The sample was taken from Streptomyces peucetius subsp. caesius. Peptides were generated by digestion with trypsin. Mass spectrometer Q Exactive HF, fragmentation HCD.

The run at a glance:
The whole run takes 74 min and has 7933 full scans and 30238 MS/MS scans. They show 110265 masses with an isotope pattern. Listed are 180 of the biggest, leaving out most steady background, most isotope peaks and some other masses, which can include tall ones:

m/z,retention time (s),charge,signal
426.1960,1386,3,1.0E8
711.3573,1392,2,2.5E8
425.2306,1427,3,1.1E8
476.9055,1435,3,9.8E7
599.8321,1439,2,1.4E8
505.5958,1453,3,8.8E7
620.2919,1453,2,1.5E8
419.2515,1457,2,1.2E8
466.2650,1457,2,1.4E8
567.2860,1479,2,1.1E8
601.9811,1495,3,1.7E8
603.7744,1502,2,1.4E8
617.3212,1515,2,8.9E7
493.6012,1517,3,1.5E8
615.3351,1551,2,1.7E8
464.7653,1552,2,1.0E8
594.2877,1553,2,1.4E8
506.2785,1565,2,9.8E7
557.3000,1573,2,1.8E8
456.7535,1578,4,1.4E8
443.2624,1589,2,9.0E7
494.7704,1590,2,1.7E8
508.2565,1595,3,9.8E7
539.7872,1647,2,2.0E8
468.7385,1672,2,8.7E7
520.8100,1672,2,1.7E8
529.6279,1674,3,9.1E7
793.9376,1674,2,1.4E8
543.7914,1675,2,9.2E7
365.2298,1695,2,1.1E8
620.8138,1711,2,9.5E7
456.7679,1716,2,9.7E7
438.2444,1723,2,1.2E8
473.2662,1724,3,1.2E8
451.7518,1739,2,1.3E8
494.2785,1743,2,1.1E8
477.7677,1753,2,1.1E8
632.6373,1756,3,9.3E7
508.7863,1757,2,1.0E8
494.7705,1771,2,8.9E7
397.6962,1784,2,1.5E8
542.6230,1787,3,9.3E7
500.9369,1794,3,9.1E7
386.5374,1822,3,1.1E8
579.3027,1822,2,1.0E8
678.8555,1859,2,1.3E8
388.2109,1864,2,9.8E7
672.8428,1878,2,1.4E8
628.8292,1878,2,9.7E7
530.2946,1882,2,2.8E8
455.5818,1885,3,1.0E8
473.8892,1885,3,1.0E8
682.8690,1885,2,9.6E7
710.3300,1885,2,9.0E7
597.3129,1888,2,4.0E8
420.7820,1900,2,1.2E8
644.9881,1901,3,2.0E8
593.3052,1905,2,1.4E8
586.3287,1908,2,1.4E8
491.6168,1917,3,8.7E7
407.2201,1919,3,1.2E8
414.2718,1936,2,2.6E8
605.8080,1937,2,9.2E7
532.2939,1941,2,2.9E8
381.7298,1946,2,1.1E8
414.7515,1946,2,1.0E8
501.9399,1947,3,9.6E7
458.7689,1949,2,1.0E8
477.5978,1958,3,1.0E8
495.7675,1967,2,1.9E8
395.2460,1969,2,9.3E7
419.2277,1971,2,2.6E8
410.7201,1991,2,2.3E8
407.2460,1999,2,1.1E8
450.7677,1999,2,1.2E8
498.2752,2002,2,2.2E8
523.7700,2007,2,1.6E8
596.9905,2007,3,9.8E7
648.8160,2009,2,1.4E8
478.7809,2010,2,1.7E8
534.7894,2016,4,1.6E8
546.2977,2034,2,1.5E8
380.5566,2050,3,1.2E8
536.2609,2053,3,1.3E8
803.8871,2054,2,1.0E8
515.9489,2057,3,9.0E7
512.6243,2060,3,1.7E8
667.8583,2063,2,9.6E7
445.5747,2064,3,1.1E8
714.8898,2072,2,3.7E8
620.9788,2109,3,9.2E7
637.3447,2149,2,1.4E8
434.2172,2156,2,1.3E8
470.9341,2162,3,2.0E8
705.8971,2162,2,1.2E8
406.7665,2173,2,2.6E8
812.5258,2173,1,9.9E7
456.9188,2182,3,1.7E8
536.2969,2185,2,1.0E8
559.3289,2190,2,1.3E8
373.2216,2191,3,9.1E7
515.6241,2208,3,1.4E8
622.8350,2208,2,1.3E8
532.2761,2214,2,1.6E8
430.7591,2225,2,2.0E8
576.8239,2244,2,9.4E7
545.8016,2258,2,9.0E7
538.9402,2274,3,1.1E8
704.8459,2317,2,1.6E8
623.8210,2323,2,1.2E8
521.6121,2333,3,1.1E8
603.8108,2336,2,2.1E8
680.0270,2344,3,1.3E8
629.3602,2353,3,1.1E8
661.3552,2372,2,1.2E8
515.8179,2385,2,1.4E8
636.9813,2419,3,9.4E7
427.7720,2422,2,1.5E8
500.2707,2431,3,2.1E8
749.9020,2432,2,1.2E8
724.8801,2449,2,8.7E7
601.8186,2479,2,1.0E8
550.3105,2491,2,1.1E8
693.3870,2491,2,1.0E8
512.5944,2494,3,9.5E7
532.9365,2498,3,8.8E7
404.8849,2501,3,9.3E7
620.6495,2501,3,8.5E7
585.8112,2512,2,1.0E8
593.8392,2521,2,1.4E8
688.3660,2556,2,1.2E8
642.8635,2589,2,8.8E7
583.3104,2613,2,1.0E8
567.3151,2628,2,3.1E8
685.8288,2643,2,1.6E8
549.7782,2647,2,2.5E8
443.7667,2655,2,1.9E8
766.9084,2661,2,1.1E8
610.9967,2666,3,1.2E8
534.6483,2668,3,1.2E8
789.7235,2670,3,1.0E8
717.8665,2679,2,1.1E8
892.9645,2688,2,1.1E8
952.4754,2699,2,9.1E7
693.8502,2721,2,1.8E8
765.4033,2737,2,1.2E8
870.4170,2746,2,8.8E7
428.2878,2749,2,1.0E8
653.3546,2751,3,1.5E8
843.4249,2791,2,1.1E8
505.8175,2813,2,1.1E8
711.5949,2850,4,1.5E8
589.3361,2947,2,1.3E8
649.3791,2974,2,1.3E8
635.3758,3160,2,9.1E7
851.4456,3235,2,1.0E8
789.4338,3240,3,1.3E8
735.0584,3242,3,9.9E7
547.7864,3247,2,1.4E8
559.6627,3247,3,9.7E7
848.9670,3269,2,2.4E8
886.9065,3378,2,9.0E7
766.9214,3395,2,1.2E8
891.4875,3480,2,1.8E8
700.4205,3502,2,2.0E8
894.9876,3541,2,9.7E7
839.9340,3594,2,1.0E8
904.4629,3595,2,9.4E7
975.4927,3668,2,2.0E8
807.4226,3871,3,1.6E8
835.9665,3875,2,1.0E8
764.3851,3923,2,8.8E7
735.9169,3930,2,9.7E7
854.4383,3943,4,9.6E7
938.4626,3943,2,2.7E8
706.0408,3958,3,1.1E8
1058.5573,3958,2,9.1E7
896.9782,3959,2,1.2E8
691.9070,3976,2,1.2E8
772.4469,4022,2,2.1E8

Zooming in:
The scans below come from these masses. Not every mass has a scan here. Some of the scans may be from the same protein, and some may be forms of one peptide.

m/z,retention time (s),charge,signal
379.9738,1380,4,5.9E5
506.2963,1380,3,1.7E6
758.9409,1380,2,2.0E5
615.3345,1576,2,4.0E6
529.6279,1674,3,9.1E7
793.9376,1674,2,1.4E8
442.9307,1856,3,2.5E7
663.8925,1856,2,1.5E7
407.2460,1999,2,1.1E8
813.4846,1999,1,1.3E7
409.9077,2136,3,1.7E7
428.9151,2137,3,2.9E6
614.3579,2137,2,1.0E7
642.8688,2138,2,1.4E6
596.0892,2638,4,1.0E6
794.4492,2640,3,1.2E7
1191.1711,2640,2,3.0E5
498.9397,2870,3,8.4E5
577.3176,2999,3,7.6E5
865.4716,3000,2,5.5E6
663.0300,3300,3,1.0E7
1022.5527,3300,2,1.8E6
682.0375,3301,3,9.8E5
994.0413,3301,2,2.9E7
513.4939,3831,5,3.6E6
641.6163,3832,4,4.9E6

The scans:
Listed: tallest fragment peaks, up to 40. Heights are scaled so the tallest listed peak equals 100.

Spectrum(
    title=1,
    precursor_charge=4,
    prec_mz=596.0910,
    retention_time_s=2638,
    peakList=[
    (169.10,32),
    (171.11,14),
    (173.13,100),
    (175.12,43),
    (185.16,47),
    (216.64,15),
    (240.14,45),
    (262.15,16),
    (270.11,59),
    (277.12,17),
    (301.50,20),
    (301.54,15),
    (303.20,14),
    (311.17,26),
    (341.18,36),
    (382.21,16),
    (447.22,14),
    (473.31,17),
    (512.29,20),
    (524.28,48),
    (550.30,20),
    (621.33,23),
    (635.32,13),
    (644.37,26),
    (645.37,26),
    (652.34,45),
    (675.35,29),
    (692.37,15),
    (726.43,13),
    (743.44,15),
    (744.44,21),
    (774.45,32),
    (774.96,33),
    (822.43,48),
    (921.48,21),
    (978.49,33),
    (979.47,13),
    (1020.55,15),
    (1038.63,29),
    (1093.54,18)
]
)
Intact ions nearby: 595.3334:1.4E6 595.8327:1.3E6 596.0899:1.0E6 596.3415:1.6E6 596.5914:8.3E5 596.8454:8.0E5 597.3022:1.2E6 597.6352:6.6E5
Ion assignments: y1 at 175.12 | y9 at 1038.63 | y15^2+ at 774.45 | b4 at 311.17 | b5 at 382.21 | b7 at 550.30 | b8 at 621.33 | b9 at 692.37
Candidates:
#1 AAAPAPAAAAAPAAAQAPKLEVSPLR, 0.90

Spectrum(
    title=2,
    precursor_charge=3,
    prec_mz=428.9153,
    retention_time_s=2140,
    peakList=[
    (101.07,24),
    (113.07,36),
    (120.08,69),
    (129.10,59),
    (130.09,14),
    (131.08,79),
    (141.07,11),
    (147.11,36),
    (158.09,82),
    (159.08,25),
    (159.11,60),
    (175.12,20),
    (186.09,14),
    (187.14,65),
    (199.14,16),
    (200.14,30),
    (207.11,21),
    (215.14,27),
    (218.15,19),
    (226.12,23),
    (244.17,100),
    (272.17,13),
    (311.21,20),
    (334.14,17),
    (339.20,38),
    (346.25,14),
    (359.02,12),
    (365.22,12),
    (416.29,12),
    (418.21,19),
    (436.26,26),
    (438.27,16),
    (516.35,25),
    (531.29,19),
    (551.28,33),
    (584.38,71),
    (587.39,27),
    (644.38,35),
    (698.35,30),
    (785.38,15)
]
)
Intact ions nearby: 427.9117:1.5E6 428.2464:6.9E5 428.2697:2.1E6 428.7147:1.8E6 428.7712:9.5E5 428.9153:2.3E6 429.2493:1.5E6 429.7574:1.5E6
Ion assignments: y1 at 147.11 | y3 at 346.25 | y5 at 516.35 | y6 at 587.39 | b2 at 186.09 | b7 at 698.35 | y1-H2O at 129.10 | y1-NH3 at 130.09 | a2 at 158.09
Candidates:
#1 [Carbamidomethyl]-GAGDLNLAGIAKK, 0.30

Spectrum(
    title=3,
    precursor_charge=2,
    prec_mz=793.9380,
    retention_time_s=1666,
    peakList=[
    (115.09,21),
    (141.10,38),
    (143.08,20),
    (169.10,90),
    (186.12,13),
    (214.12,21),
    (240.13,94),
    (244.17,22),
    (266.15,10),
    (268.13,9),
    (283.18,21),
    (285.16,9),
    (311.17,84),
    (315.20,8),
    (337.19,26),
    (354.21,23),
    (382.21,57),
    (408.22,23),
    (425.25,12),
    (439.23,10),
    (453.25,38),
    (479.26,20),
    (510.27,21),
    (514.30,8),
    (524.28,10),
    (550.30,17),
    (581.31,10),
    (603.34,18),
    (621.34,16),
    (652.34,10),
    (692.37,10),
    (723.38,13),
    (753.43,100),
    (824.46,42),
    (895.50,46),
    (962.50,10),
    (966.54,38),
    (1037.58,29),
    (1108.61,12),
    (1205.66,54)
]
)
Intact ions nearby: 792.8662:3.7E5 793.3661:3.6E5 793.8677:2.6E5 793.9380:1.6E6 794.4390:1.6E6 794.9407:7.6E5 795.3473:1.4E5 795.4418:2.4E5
Compared with scan 1, the neutral mass is about 794.47 Da lighter. Recurring here: that scan's b4, b5, b7, b8 and b9.
Ion assignments: y2 at 244.17 | y3 at 315.20 | y5 at 514.30 | y8 at 753.43 | y9 at 824.46 | y10 at 895.50 | y11 at 966.54 | y12 at 1037.58 | y13 at 1108.61 | y14 at 1205.66 | y14^2+ at 603.34 | b2 at 143.08 | b3 at 214.12 | b4 at 311.17 | b5 at 382.21 | b6 at 479.26 | b7 at 550.30 | b8 at 621.34 | b9 at 692.37 | y4-H2O at 425.25 | a2 at 115.09 | a3 at 186.12 | a4 at 283.18 | a5 at 354.21 | internal AP-CO at 141.10 | internal AP at 169.10 | internal AAP at 240.13 | internal PAP at 266.15 | internal AAAA at 285.16 | internal APAP at 337.19 | internal PAPAA at 408.22 | internal PAAAQ at 439.23 | internal PAAAAA at 453.25 | internal PAAAQA at 510.27
Candidates:
#1 AAAPAPAAAAAPAAAQAPK, 0.99

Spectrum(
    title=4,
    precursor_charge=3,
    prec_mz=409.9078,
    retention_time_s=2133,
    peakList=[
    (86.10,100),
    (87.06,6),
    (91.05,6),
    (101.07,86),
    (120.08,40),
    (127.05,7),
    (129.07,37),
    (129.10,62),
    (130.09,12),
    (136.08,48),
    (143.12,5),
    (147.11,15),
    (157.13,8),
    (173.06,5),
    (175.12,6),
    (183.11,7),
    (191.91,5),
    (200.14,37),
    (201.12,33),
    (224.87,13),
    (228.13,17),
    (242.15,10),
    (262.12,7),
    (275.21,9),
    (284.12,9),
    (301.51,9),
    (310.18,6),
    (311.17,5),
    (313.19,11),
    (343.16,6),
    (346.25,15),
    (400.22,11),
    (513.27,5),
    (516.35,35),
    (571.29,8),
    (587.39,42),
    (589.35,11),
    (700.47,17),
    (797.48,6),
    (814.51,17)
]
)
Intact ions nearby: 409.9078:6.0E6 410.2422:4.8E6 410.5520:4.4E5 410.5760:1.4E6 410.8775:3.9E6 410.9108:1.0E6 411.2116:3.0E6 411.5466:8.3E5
Ion assignments: y1 at 147.11 | y2 at 275.21 | y3 at 346.25 | y5 at 516.35 | y6 at 587.39 | y7 at 700.47 | y8 at 814.51 | b2 at 129.07 | y1-H2O at 129.10 | y1-NH3 at 130.09 | y8-NH3 at 797.48 | a2 at 101.07 | internal GD at 173.06 | internal AK at 200.14 | internal LN at 228.13 | internal LAG at 242.15 | internal AGIA at 313.19 | internal DLN at 343.16 | imm. L/I at 86.10 | imm. N at 87.06
Candidates:
#1 GAGDLNLAGIAKK, 0.99

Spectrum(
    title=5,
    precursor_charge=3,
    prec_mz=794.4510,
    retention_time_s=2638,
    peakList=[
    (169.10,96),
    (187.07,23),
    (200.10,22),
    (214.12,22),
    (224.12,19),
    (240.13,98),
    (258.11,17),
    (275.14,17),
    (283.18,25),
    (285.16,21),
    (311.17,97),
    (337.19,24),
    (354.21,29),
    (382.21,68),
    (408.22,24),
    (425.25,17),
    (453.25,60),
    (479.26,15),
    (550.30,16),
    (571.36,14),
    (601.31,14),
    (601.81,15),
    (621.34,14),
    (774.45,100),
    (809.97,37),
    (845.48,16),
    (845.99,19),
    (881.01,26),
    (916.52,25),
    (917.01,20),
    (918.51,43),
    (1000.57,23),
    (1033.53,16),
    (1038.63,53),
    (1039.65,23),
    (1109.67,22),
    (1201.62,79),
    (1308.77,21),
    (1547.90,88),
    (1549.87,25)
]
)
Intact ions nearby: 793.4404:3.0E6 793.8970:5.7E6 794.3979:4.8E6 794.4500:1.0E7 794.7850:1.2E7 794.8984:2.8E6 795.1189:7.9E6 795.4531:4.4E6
Same neutral mass as scan 1, in a different charge state and at about the same time. Recurring here: that scan's b4, b5, b7, b8, y9 and y15^2+.
Ion assignments: y5 at 571.36 | y9 at 1038.63 | y10 at 1109.67 | y12 at 1308.77 | y15 at 1547.90 | y15^2+ at 774.45 | y16^2+ at 809.97 | y17^2+ at 845.48 | y18^2+ at 881.01 | y19^2+ at 916.52 | y21^2+ at 1000.57 | b3 at 214.12 | b4 at 311.17 | b5 at 382.21 | b6 at 479.26 | b7 at 550.30 | b8 at 621.34 | a4 at 283.18 | a5 at 354.21 | internal AP at 169.10 | internal AQ at 200.10 | internal AAP at 240.13 | internal AAAA at 285.16 | internal APAP at 337.19 | internal PAPAA at 408.22 | internal QAPK at 425.25 | internal PAAAAA at 453.25 | y17^2+ isotope at 845.99
Candidates:
#1 AAAPAPAAAAAPAAAQAPKLEVSPLR, 0.99
Looks chimeric with: ADAQPADGPEFVTLR (2+, m/z 793.89): b2 at 187.07 | b3 at 258.11 | y8 at 918.51 | y9 at 1033.53 | y11 at 1201.62

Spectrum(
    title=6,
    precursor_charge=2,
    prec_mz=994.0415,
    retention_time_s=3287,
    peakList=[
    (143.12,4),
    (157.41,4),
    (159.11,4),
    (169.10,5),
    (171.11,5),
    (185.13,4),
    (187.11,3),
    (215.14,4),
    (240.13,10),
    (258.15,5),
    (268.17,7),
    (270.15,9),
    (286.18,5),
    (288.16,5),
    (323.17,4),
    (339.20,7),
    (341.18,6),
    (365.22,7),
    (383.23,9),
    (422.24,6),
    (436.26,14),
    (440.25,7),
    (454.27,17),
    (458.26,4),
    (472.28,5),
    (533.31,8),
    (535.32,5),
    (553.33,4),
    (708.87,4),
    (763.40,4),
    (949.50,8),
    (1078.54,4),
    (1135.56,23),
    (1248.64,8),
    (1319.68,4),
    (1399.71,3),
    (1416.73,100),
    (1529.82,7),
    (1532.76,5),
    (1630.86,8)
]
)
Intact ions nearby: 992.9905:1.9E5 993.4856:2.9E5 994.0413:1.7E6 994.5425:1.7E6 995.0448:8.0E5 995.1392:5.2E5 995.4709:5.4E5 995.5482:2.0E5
Ion assignments: y5 at 533.31 | y7 at 763.40 | y9 at 949.50 | y10 at 1078.54 | y11 at 1135.56 | y12 at 1248.64 | y13 at 1319.68 | y14 at 1416.73 | y14^2+ at 708.87 | y15 at 1529.82 | y16 at 1630.86 | b2 at 171.11 | b3 at 258.15 | b5 at 458.26 | y14-NH3 at 1399.71 | b3-H2O at 240.13 | b4-H2O at 339.20 | b5-H2O at 440.25 | b6-H2O at 553.33 | a2 at 143.12 | internal VS-CO at 159.11 | internal PA at 169.10 | internal AL at 185.13 | internal VS at 187.11 | internal TL at 215.14 | internal VSV-H2O at 268.17 | internal SVT-H2O at 270.15 | internal VSV at 286.18 | internal SVT at 288.16 | internal TLPA at 383.23
Candidates:
#1 AVSVTLPALGESVTEGTVTR, 0.99

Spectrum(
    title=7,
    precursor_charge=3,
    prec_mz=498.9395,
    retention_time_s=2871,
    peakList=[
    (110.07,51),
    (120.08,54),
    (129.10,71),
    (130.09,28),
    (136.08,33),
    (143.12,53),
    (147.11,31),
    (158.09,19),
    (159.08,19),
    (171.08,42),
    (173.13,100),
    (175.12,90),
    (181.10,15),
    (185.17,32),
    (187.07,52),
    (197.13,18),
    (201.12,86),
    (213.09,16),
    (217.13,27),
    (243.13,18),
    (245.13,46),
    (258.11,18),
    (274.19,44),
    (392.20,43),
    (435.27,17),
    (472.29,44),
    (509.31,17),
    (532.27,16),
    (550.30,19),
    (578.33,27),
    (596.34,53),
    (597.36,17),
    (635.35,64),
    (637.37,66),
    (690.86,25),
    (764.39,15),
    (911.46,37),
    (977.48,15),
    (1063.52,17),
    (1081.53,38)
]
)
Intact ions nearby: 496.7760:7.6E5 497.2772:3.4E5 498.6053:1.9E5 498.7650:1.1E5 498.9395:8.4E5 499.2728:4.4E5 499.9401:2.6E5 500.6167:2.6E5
Ion assignments: y1 at 147.11 | y3^2+ at 197.13 | y5 at 637.37 | b2 at 187.07 | y1-H2O at 129.10 | y1-NH3 at 130.09 | b5-H2O at 509.31 | b6-H2O at 596.34 | a2 at 159.08 | internal PFF at 392.20 | imm. F at 120.08
Candidates:
#1 EGVKLSPM[Oxidation]PFFVK, 0.90

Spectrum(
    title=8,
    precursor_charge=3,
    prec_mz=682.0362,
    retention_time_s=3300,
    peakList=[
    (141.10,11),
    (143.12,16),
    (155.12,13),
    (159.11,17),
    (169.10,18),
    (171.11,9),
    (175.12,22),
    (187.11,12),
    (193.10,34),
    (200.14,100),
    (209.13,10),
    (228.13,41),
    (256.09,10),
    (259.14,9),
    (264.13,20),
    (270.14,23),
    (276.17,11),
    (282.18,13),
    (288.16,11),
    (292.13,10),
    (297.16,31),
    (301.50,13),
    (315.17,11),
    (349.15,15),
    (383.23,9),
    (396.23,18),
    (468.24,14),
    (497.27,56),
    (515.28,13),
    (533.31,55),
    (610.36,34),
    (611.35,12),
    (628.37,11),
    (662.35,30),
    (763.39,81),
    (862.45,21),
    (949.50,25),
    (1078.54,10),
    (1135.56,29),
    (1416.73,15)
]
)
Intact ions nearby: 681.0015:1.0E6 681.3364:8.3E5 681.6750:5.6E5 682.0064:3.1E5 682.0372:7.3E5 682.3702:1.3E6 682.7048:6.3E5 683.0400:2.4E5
Against scan 6, this peptide measures about 57.02 Da heavier. The peaks in common include scan 6's y5, y7, y9, y10, y11 and y14. Moved by the same mass: scan 6's b2 to 228.13, b3 to 315.17, b5 to 515.28.
Ion assignments: y1 at 175.12 | y2 at 276.17 | y5 at 533.31 | y6 at 662.35 | y7 at 763.39 | y9 at 949.50 | y10 at 1078.54 | y11 at 1135.56 | y14 at 1416.73 | b2 at 228.13 | b3 at 315.17 | b5 at 515.28 | b6 at 628.37 | y2-NH3 at 259.14 | b3-H2O at 297.16 | b4-H2O at 396.23 | b5-H2O at 497.27 | b6-H2O at 610.36 | a2 at 200.14 | internal PA-CO at 141.10 | internal LG-CO at 143.12 | internal VS-CO at 159.11 | internal PA at 169.10 | internal LG at 171.11 | internal VS at 187.11 | internal SVT-H2O at 270.14 | internal LPA at 282.18 | internal SVT at 288.16 | internal TLPA at 383.23 | internal PALGE at 468.24
Candidates:
#1 [Carbamidomethyl]-AVSVTLPALGESVTEGTVTR, 0.70

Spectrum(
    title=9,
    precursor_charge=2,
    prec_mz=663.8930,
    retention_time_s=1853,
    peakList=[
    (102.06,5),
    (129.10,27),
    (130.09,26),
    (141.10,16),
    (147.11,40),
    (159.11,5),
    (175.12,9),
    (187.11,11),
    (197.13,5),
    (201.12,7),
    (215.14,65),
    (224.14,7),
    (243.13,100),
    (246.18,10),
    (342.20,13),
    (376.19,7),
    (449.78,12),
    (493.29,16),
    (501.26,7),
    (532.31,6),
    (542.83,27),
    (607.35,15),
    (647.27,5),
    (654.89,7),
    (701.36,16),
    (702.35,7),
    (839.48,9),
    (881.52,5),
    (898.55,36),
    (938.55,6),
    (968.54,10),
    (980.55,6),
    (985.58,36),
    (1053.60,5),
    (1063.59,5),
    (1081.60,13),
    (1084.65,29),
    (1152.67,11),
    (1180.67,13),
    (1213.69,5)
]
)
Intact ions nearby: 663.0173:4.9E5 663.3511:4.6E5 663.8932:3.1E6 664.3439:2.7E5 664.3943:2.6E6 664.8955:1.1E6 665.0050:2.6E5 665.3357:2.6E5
Ion assignments: y1 at 147.11 | y2 at 246.18 | y5 at 532.31 | y8 at 898.55 | y8^2+ at 449.78 | y9 at 985.58 | y9^2+ at 493.29 | y10 at 1084.65 | y10^2+ at 542.83 | y11 at 1213.69 | y11^2+ at 607.35 | b2 at 243.13 | b3 at 342.20 | b9 at 980.55 | b10 at 1081.60 | b11 at 1180.67 | y1-H2O at 129.10 | y1-NH3 at 130.09 | y8-NH3 at 881.52 | b10-H2O at 1063.59 | a2 at 215.14 | a10 at 1053.60 | a11 at 1152.67 | precursor-H2O^2+ at 654.89 | internal VS-CO at 159.11 | internal VS at 187.11 | internal TV at 201.12 | imm. E at 102.06
Candidates:
#1 LEVSPLRGQTVK, 0.99

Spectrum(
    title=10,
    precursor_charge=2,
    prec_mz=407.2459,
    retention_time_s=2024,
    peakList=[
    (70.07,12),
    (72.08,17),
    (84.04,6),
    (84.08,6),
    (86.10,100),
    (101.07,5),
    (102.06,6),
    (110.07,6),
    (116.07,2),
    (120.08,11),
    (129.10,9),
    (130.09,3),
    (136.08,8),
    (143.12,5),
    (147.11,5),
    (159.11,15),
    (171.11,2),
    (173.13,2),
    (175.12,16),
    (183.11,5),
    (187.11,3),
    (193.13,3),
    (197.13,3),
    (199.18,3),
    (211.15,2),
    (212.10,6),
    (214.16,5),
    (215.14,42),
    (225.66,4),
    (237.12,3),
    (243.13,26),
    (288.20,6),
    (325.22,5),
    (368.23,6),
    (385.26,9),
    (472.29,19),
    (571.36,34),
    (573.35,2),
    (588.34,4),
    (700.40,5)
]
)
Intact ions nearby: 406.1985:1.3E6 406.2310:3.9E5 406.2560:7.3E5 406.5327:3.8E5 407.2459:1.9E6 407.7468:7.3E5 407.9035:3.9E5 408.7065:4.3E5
Relative to scan 9, the neutral mass is about 513.29 Da lighter. The peaks in common include scan 9's b2. Moved by the same mass: that scan's y8 to 385.26 (y3 here), y9 to 472.29 (y4 here), y10 to 571.36 (y5 here), y11 to 700.40 (y6 here).
Ion assignments: y1 at 175.12 | y2 at 288.20 | y3 at 385.26 | y4 at 472.29 | y5 at 571.36 | y6 at 700.40 | b2 at 243.13 | y3-NH3 at 368.23 | a2 at 215.14 | internal VS-CO at 159.11 | internal VS at 187.11 | internal PL at 211.15 | imm. P at 70.07 | imm. V at 72.08 | imm. E-H2O at 84.04 | imm. L/I at 86.10 | imm. E at 102.06
Candidates:
#1 LEVSPLR, 0.99

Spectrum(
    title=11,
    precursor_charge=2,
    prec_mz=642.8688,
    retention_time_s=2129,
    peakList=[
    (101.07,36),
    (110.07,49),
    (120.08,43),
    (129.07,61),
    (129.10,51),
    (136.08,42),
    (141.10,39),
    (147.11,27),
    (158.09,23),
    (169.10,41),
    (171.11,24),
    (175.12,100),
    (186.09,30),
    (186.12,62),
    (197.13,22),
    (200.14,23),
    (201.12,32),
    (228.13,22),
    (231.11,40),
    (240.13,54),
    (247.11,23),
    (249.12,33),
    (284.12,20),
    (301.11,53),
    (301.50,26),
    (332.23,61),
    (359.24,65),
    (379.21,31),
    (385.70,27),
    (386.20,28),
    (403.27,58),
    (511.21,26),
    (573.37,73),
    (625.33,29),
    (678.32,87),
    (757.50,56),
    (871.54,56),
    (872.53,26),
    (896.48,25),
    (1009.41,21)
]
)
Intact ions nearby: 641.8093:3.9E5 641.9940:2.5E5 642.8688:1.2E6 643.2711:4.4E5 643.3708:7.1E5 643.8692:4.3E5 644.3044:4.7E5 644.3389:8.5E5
Compared with scan 4, this peptide measures about 57.02 Da heavier. Shared peaks include that scan's b2 and y1. Moved by the same mass: that scan's y2 to 332.23, y3 to 403.27, y5 to 573.37, y7 to 757.50, y8 to 871.54.
Ion assignments: y1 at 147.11 | y2 at 332.23 | y3 at 403.27 | y5 at 573.37 | y7 at 757.50 | y8 at 871.54 | b2 at 129.07 | b3 at 186.09 | b4 at 301.11 | y1-H2O at 129.10 | b6-NH3 at 511.21 | a2 at 101.07 | a3 at 158.09
Candidates:
#1 GAGDLNLAGIAK[Carbamidomethyl]K, 0.90

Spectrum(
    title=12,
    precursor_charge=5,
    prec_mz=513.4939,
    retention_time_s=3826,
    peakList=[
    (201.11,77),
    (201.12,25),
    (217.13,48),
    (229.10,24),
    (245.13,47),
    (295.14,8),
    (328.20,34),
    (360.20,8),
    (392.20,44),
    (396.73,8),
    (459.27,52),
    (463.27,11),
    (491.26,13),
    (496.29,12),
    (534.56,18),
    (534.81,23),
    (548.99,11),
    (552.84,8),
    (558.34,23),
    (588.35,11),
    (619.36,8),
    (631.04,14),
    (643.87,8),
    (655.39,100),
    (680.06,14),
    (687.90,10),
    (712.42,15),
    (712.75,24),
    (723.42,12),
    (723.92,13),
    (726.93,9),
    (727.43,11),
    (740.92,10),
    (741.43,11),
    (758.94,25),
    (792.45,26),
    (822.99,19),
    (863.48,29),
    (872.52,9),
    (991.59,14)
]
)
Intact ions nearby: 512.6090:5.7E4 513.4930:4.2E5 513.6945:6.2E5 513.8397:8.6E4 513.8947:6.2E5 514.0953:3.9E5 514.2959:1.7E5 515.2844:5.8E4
Ion assignments: y3 at 360.20 | y4 at 459.27 | y5 at 558.34 | y6 at 655.39 | y6^2+ at 328.20 | y7 at 792.45 | y7^2+ at 396.73 | y8 at 863.48 | y9 at 991.59 | y9^2+ at 496.29 | y10^2+ at 552.84 | y11^2+ at 588.35 | y13^2+ at 687.90 | y14^2+ at 723.42 | y15^2+ at 758.94 | y16^2+ at 822.99 | y16^3+ at 548.99 | y17^2+ at 872.52 | y18^3+ at 631.04 | y19^3+ at 680.06 | y20^3+ at 712.42 | b2 at 201.12 | y12-NH3^2+ at 643.87 | internal PM-CO at 201.11 | internal PF-CO at 217.13 | internal PM at 229.10 | internal PF at 245.13 | internal FF at 295.14 | internal PFF at 392.20 | internal PFFV at 491.26 | internal PFFVK at 619.36 | y20^3+ isotope at 712.75 | y14^2+ isotope at 723.92
Candidates:
#1 LSPMPFFVKAAAQALKAHPVVNAR, 0.99

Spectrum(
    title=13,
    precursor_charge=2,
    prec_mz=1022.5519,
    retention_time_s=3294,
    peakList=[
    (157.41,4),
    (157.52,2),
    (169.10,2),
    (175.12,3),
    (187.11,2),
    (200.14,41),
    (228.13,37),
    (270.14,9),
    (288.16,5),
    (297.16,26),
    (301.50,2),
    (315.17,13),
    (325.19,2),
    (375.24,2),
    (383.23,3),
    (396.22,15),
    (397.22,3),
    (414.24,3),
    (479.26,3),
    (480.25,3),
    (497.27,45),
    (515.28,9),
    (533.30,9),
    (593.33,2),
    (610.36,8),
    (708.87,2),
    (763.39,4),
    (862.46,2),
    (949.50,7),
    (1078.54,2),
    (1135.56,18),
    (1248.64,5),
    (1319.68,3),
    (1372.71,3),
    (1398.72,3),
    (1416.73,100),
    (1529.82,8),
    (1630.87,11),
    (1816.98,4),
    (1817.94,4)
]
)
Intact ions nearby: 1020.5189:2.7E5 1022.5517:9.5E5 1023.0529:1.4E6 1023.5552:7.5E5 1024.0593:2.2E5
Relative to scan 6, the neutral mass is about 57.02 Da heavier. Shared peaks include that scan's y10, y11, y12, y13, y14, y14^2+, y15 and y16. Shifted by that mass: that scan's b2 to 228.13, b3 to 315.17, b5 to 515.28.
Ion assignments: y1 at 175.12 | y3 at 375.24 | y5 at 533.30 | y7 at 763.39 | y8 at 862.46 | y9 at 949.50 | y10 at 1078.54 | y11 at 1135.56 | y12 at 1248.64 | y13 at 1319.68 | y14 at 1416.73 | y14^2+ at 708.87 | y15 at 1529.82 | y16 at 1630.87 | b2 at 228.13 | b3 at 315.17 | b4 at 414.24 | b5 at 515.28 | y14-H2O at 1398.72 | b3-H2O at 297.16 | b4-H2O at 396.22 | b5-H2O at 497.27 | b6-H2O at 610.36 | a2 at 200.14 | internal PA at 169.10 | internal VS at 187.11 | internal SVT-H2O at 270.14 | internal SVT at 288.16 | internal TLPA at 383.23
Candidates:
#1 [Carbamidomethyl]-AVSVTLPALGESVTEGTVTR, 0.70

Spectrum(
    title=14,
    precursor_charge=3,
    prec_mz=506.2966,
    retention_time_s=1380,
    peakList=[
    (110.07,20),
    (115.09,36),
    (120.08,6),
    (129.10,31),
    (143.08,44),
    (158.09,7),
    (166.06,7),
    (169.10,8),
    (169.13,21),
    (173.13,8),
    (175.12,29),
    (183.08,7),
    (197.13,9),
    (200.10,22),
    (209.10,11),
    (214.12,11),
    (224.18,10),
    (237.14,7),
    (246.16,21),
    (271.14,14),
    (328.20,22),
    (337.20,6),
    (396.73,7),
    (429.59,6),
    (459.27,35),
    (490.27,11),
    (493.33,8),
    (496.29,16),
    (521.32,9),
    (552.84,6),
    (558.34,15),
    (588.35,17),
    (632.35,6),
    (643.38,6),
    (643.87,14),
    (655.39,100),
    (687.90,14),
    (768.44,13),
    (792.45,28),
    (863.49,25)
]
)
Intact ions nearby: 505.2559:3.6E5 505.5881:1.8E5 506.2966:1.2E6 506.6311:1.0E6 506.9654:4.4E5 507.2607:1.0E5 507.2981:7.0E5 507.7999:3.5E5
Compared with scan 12, the neutral mass is about 1046.57 Da lighter. Shared peaks include that scan's y6^2+, y7, y7^2+, y8, y9^2+, y10^2+, y11^2+ and y13^2+.
Ion assignments: y1 at 175.12 | y2 at 246.16 | y4 at 459.27 | y5 at 558.34 | y6 at 655.39 | y6^2+ at 328.20 | y7 at 792.45 | y7^2+ at 396.73 | y8 at 863.49 | y9^2+ at 496.29 | y10^2+ at 552.84 | y11^2+ at 588.35 | y13^2+ at 687.90 | b2 at 143.08 | b3 at 214.12 | y1-NH3 at 158.09 | y12-NH3^2+ at 643.87 | a2 at 115.09 | internal PV-CO at 169.13 | internal PV at 197.13 | internal AQ at 200.10 | internal AH at 209.10 | internal AAQ at 271.14 | internal KAH at 337.20 | imm. H at 110.07
Candidates:
#1 AAAQALKAHPVVNAR, 0.99

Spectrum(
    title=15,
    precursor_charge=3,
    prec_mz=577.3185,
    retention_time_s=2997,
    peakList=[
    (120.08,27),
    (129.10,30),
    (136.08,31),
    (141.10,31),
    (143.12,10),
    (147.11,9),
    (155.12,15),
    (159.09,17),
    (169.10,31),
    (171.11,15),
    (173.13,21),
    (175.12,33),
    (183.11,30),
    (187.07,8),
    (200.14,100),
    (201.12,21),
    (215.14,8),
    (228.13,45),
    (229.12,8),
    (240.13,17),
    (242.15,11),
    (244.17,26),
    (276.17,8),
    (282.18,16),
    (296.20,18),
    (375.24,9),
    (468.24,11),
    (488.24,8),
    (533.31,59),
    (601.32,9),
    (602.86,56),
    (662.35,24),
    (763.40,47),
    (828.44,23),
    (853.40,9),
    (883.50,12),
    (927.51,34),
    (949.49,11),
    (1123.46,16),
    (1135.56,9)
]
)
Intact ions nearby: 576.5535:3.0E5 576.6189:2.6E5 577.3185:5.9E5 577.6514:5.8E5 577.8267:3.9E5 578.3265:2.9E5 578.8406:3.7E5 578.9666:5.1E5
Relative to scan 6, the neutral mass is about 257.13 Da lighter. Recurring here: that scan's y5, y7, y9 and y11. Moved by the same mass: that scan's b5 to 201.12 (b2 here).
Ion assignments: y1 at 175.12 | y2 at 276.17 | y3 at 375.24 | y5 at 533.31 | y6 at 662.35 | y7 at 763.40 | y9 at 949.49 | y11 at 1135.56 | b2 at 201.12 | b2-H2O at 183.11 | b3-H2O at 296.20 | a2 at 173.13 | internal ALG at 242.15 | internal LPA at 282.18 | internal PALGE at 468.24
Candidates:
#1 VTLPALGESVTEGTVTR, 0.99

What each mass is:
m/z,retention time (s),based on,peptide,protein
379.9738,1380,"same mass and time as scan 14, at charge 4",AAAQALKAHPVVNAR,sucB
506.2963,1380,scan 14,AAAQALKAHPVVNAR,sucB
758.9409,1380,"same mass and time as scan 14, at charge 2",AAAQALKAHPVVNAR,sucB
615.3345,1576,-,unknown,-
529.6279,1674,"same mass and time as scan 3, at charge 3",AAAPAPAAAAAPAAAQAPK,sucB
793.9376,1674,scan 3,AAAPAPAAAAAPAAAQAPK,sucB
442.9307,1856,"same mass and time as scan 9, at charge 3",LEVSPLRGQTVK,sucB
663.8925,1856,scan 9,LEVSPLRGQTVK,sucB
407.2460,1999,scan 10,LEVSPLR,sucB
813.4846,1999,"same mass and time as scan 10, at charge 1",LEVSPLR,sucB
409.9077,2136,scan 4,GAGDLNLAGIAKK,sucB
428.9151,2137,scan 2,[Carbamidomethyl]-GAGDLNLAGIAKK (only a guess),"sucB, if the peptide is right"
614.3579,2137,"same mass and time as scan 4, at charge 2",GAGDLNLAGIAKK,sucB
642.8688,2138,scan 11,GAGDLNLAGIAK[Carbamidomethyl]K,sucB
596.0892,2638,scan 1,AAAPAPAAAAAPAAAQAPKLEVSPLR,sucB
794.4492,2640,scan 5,AAAPAPAAAAAPAAAQAPKLEVSPLR,sucB
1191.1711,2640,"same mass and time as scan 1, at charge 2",AAAPAPAAAAAPAAAQAPKLEVSPLR,sucB
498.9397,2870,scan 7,EGVKLSPM[Oxidation]PFFVK,sucB
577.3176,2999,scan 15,VTLPALGESVTEGTVTR,sucB
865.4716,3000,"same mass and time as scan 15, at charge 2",VTLPALGESVTEGTVTR,sucB
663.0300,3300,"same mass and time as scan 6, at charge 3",AVSVTLPALGESVTEGTVTR,sucB
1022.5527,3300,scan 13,[Carbamidomethyl]-AVSVTLPALGESVTEGTVTR (uncertain),"sucB, if the peptide is right"
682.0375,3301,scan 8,[Carbamidomethyl]-AVSVTLPALGESVTEGTVTR (uncertain),"sucB, if the peptide is right"
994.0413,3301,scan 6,AVSVTLPALGESVTEGTVTR,sucB
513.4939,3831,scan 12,LSPMPFFVKAAAQALKAHPVVNAR,sucB
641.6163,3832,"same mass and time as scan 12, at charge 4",LSPMPFFVKAAAQALKAHPVVNAR,sucB

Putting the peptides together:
- Scans 1, 3, 4, 5, 6, 7, 9, 10, 11, 12, 14 and 15: 10 peptides of Dihydrolipoamide acetyltransferase component of pyruvate dehydrogenase complex (sucB, A0ABY6I6W8). These scans cover residues 2-21, 344-374, 422-449 and 482-494 of its 607 residues. Scans 2, 8 and 13 may belong here too.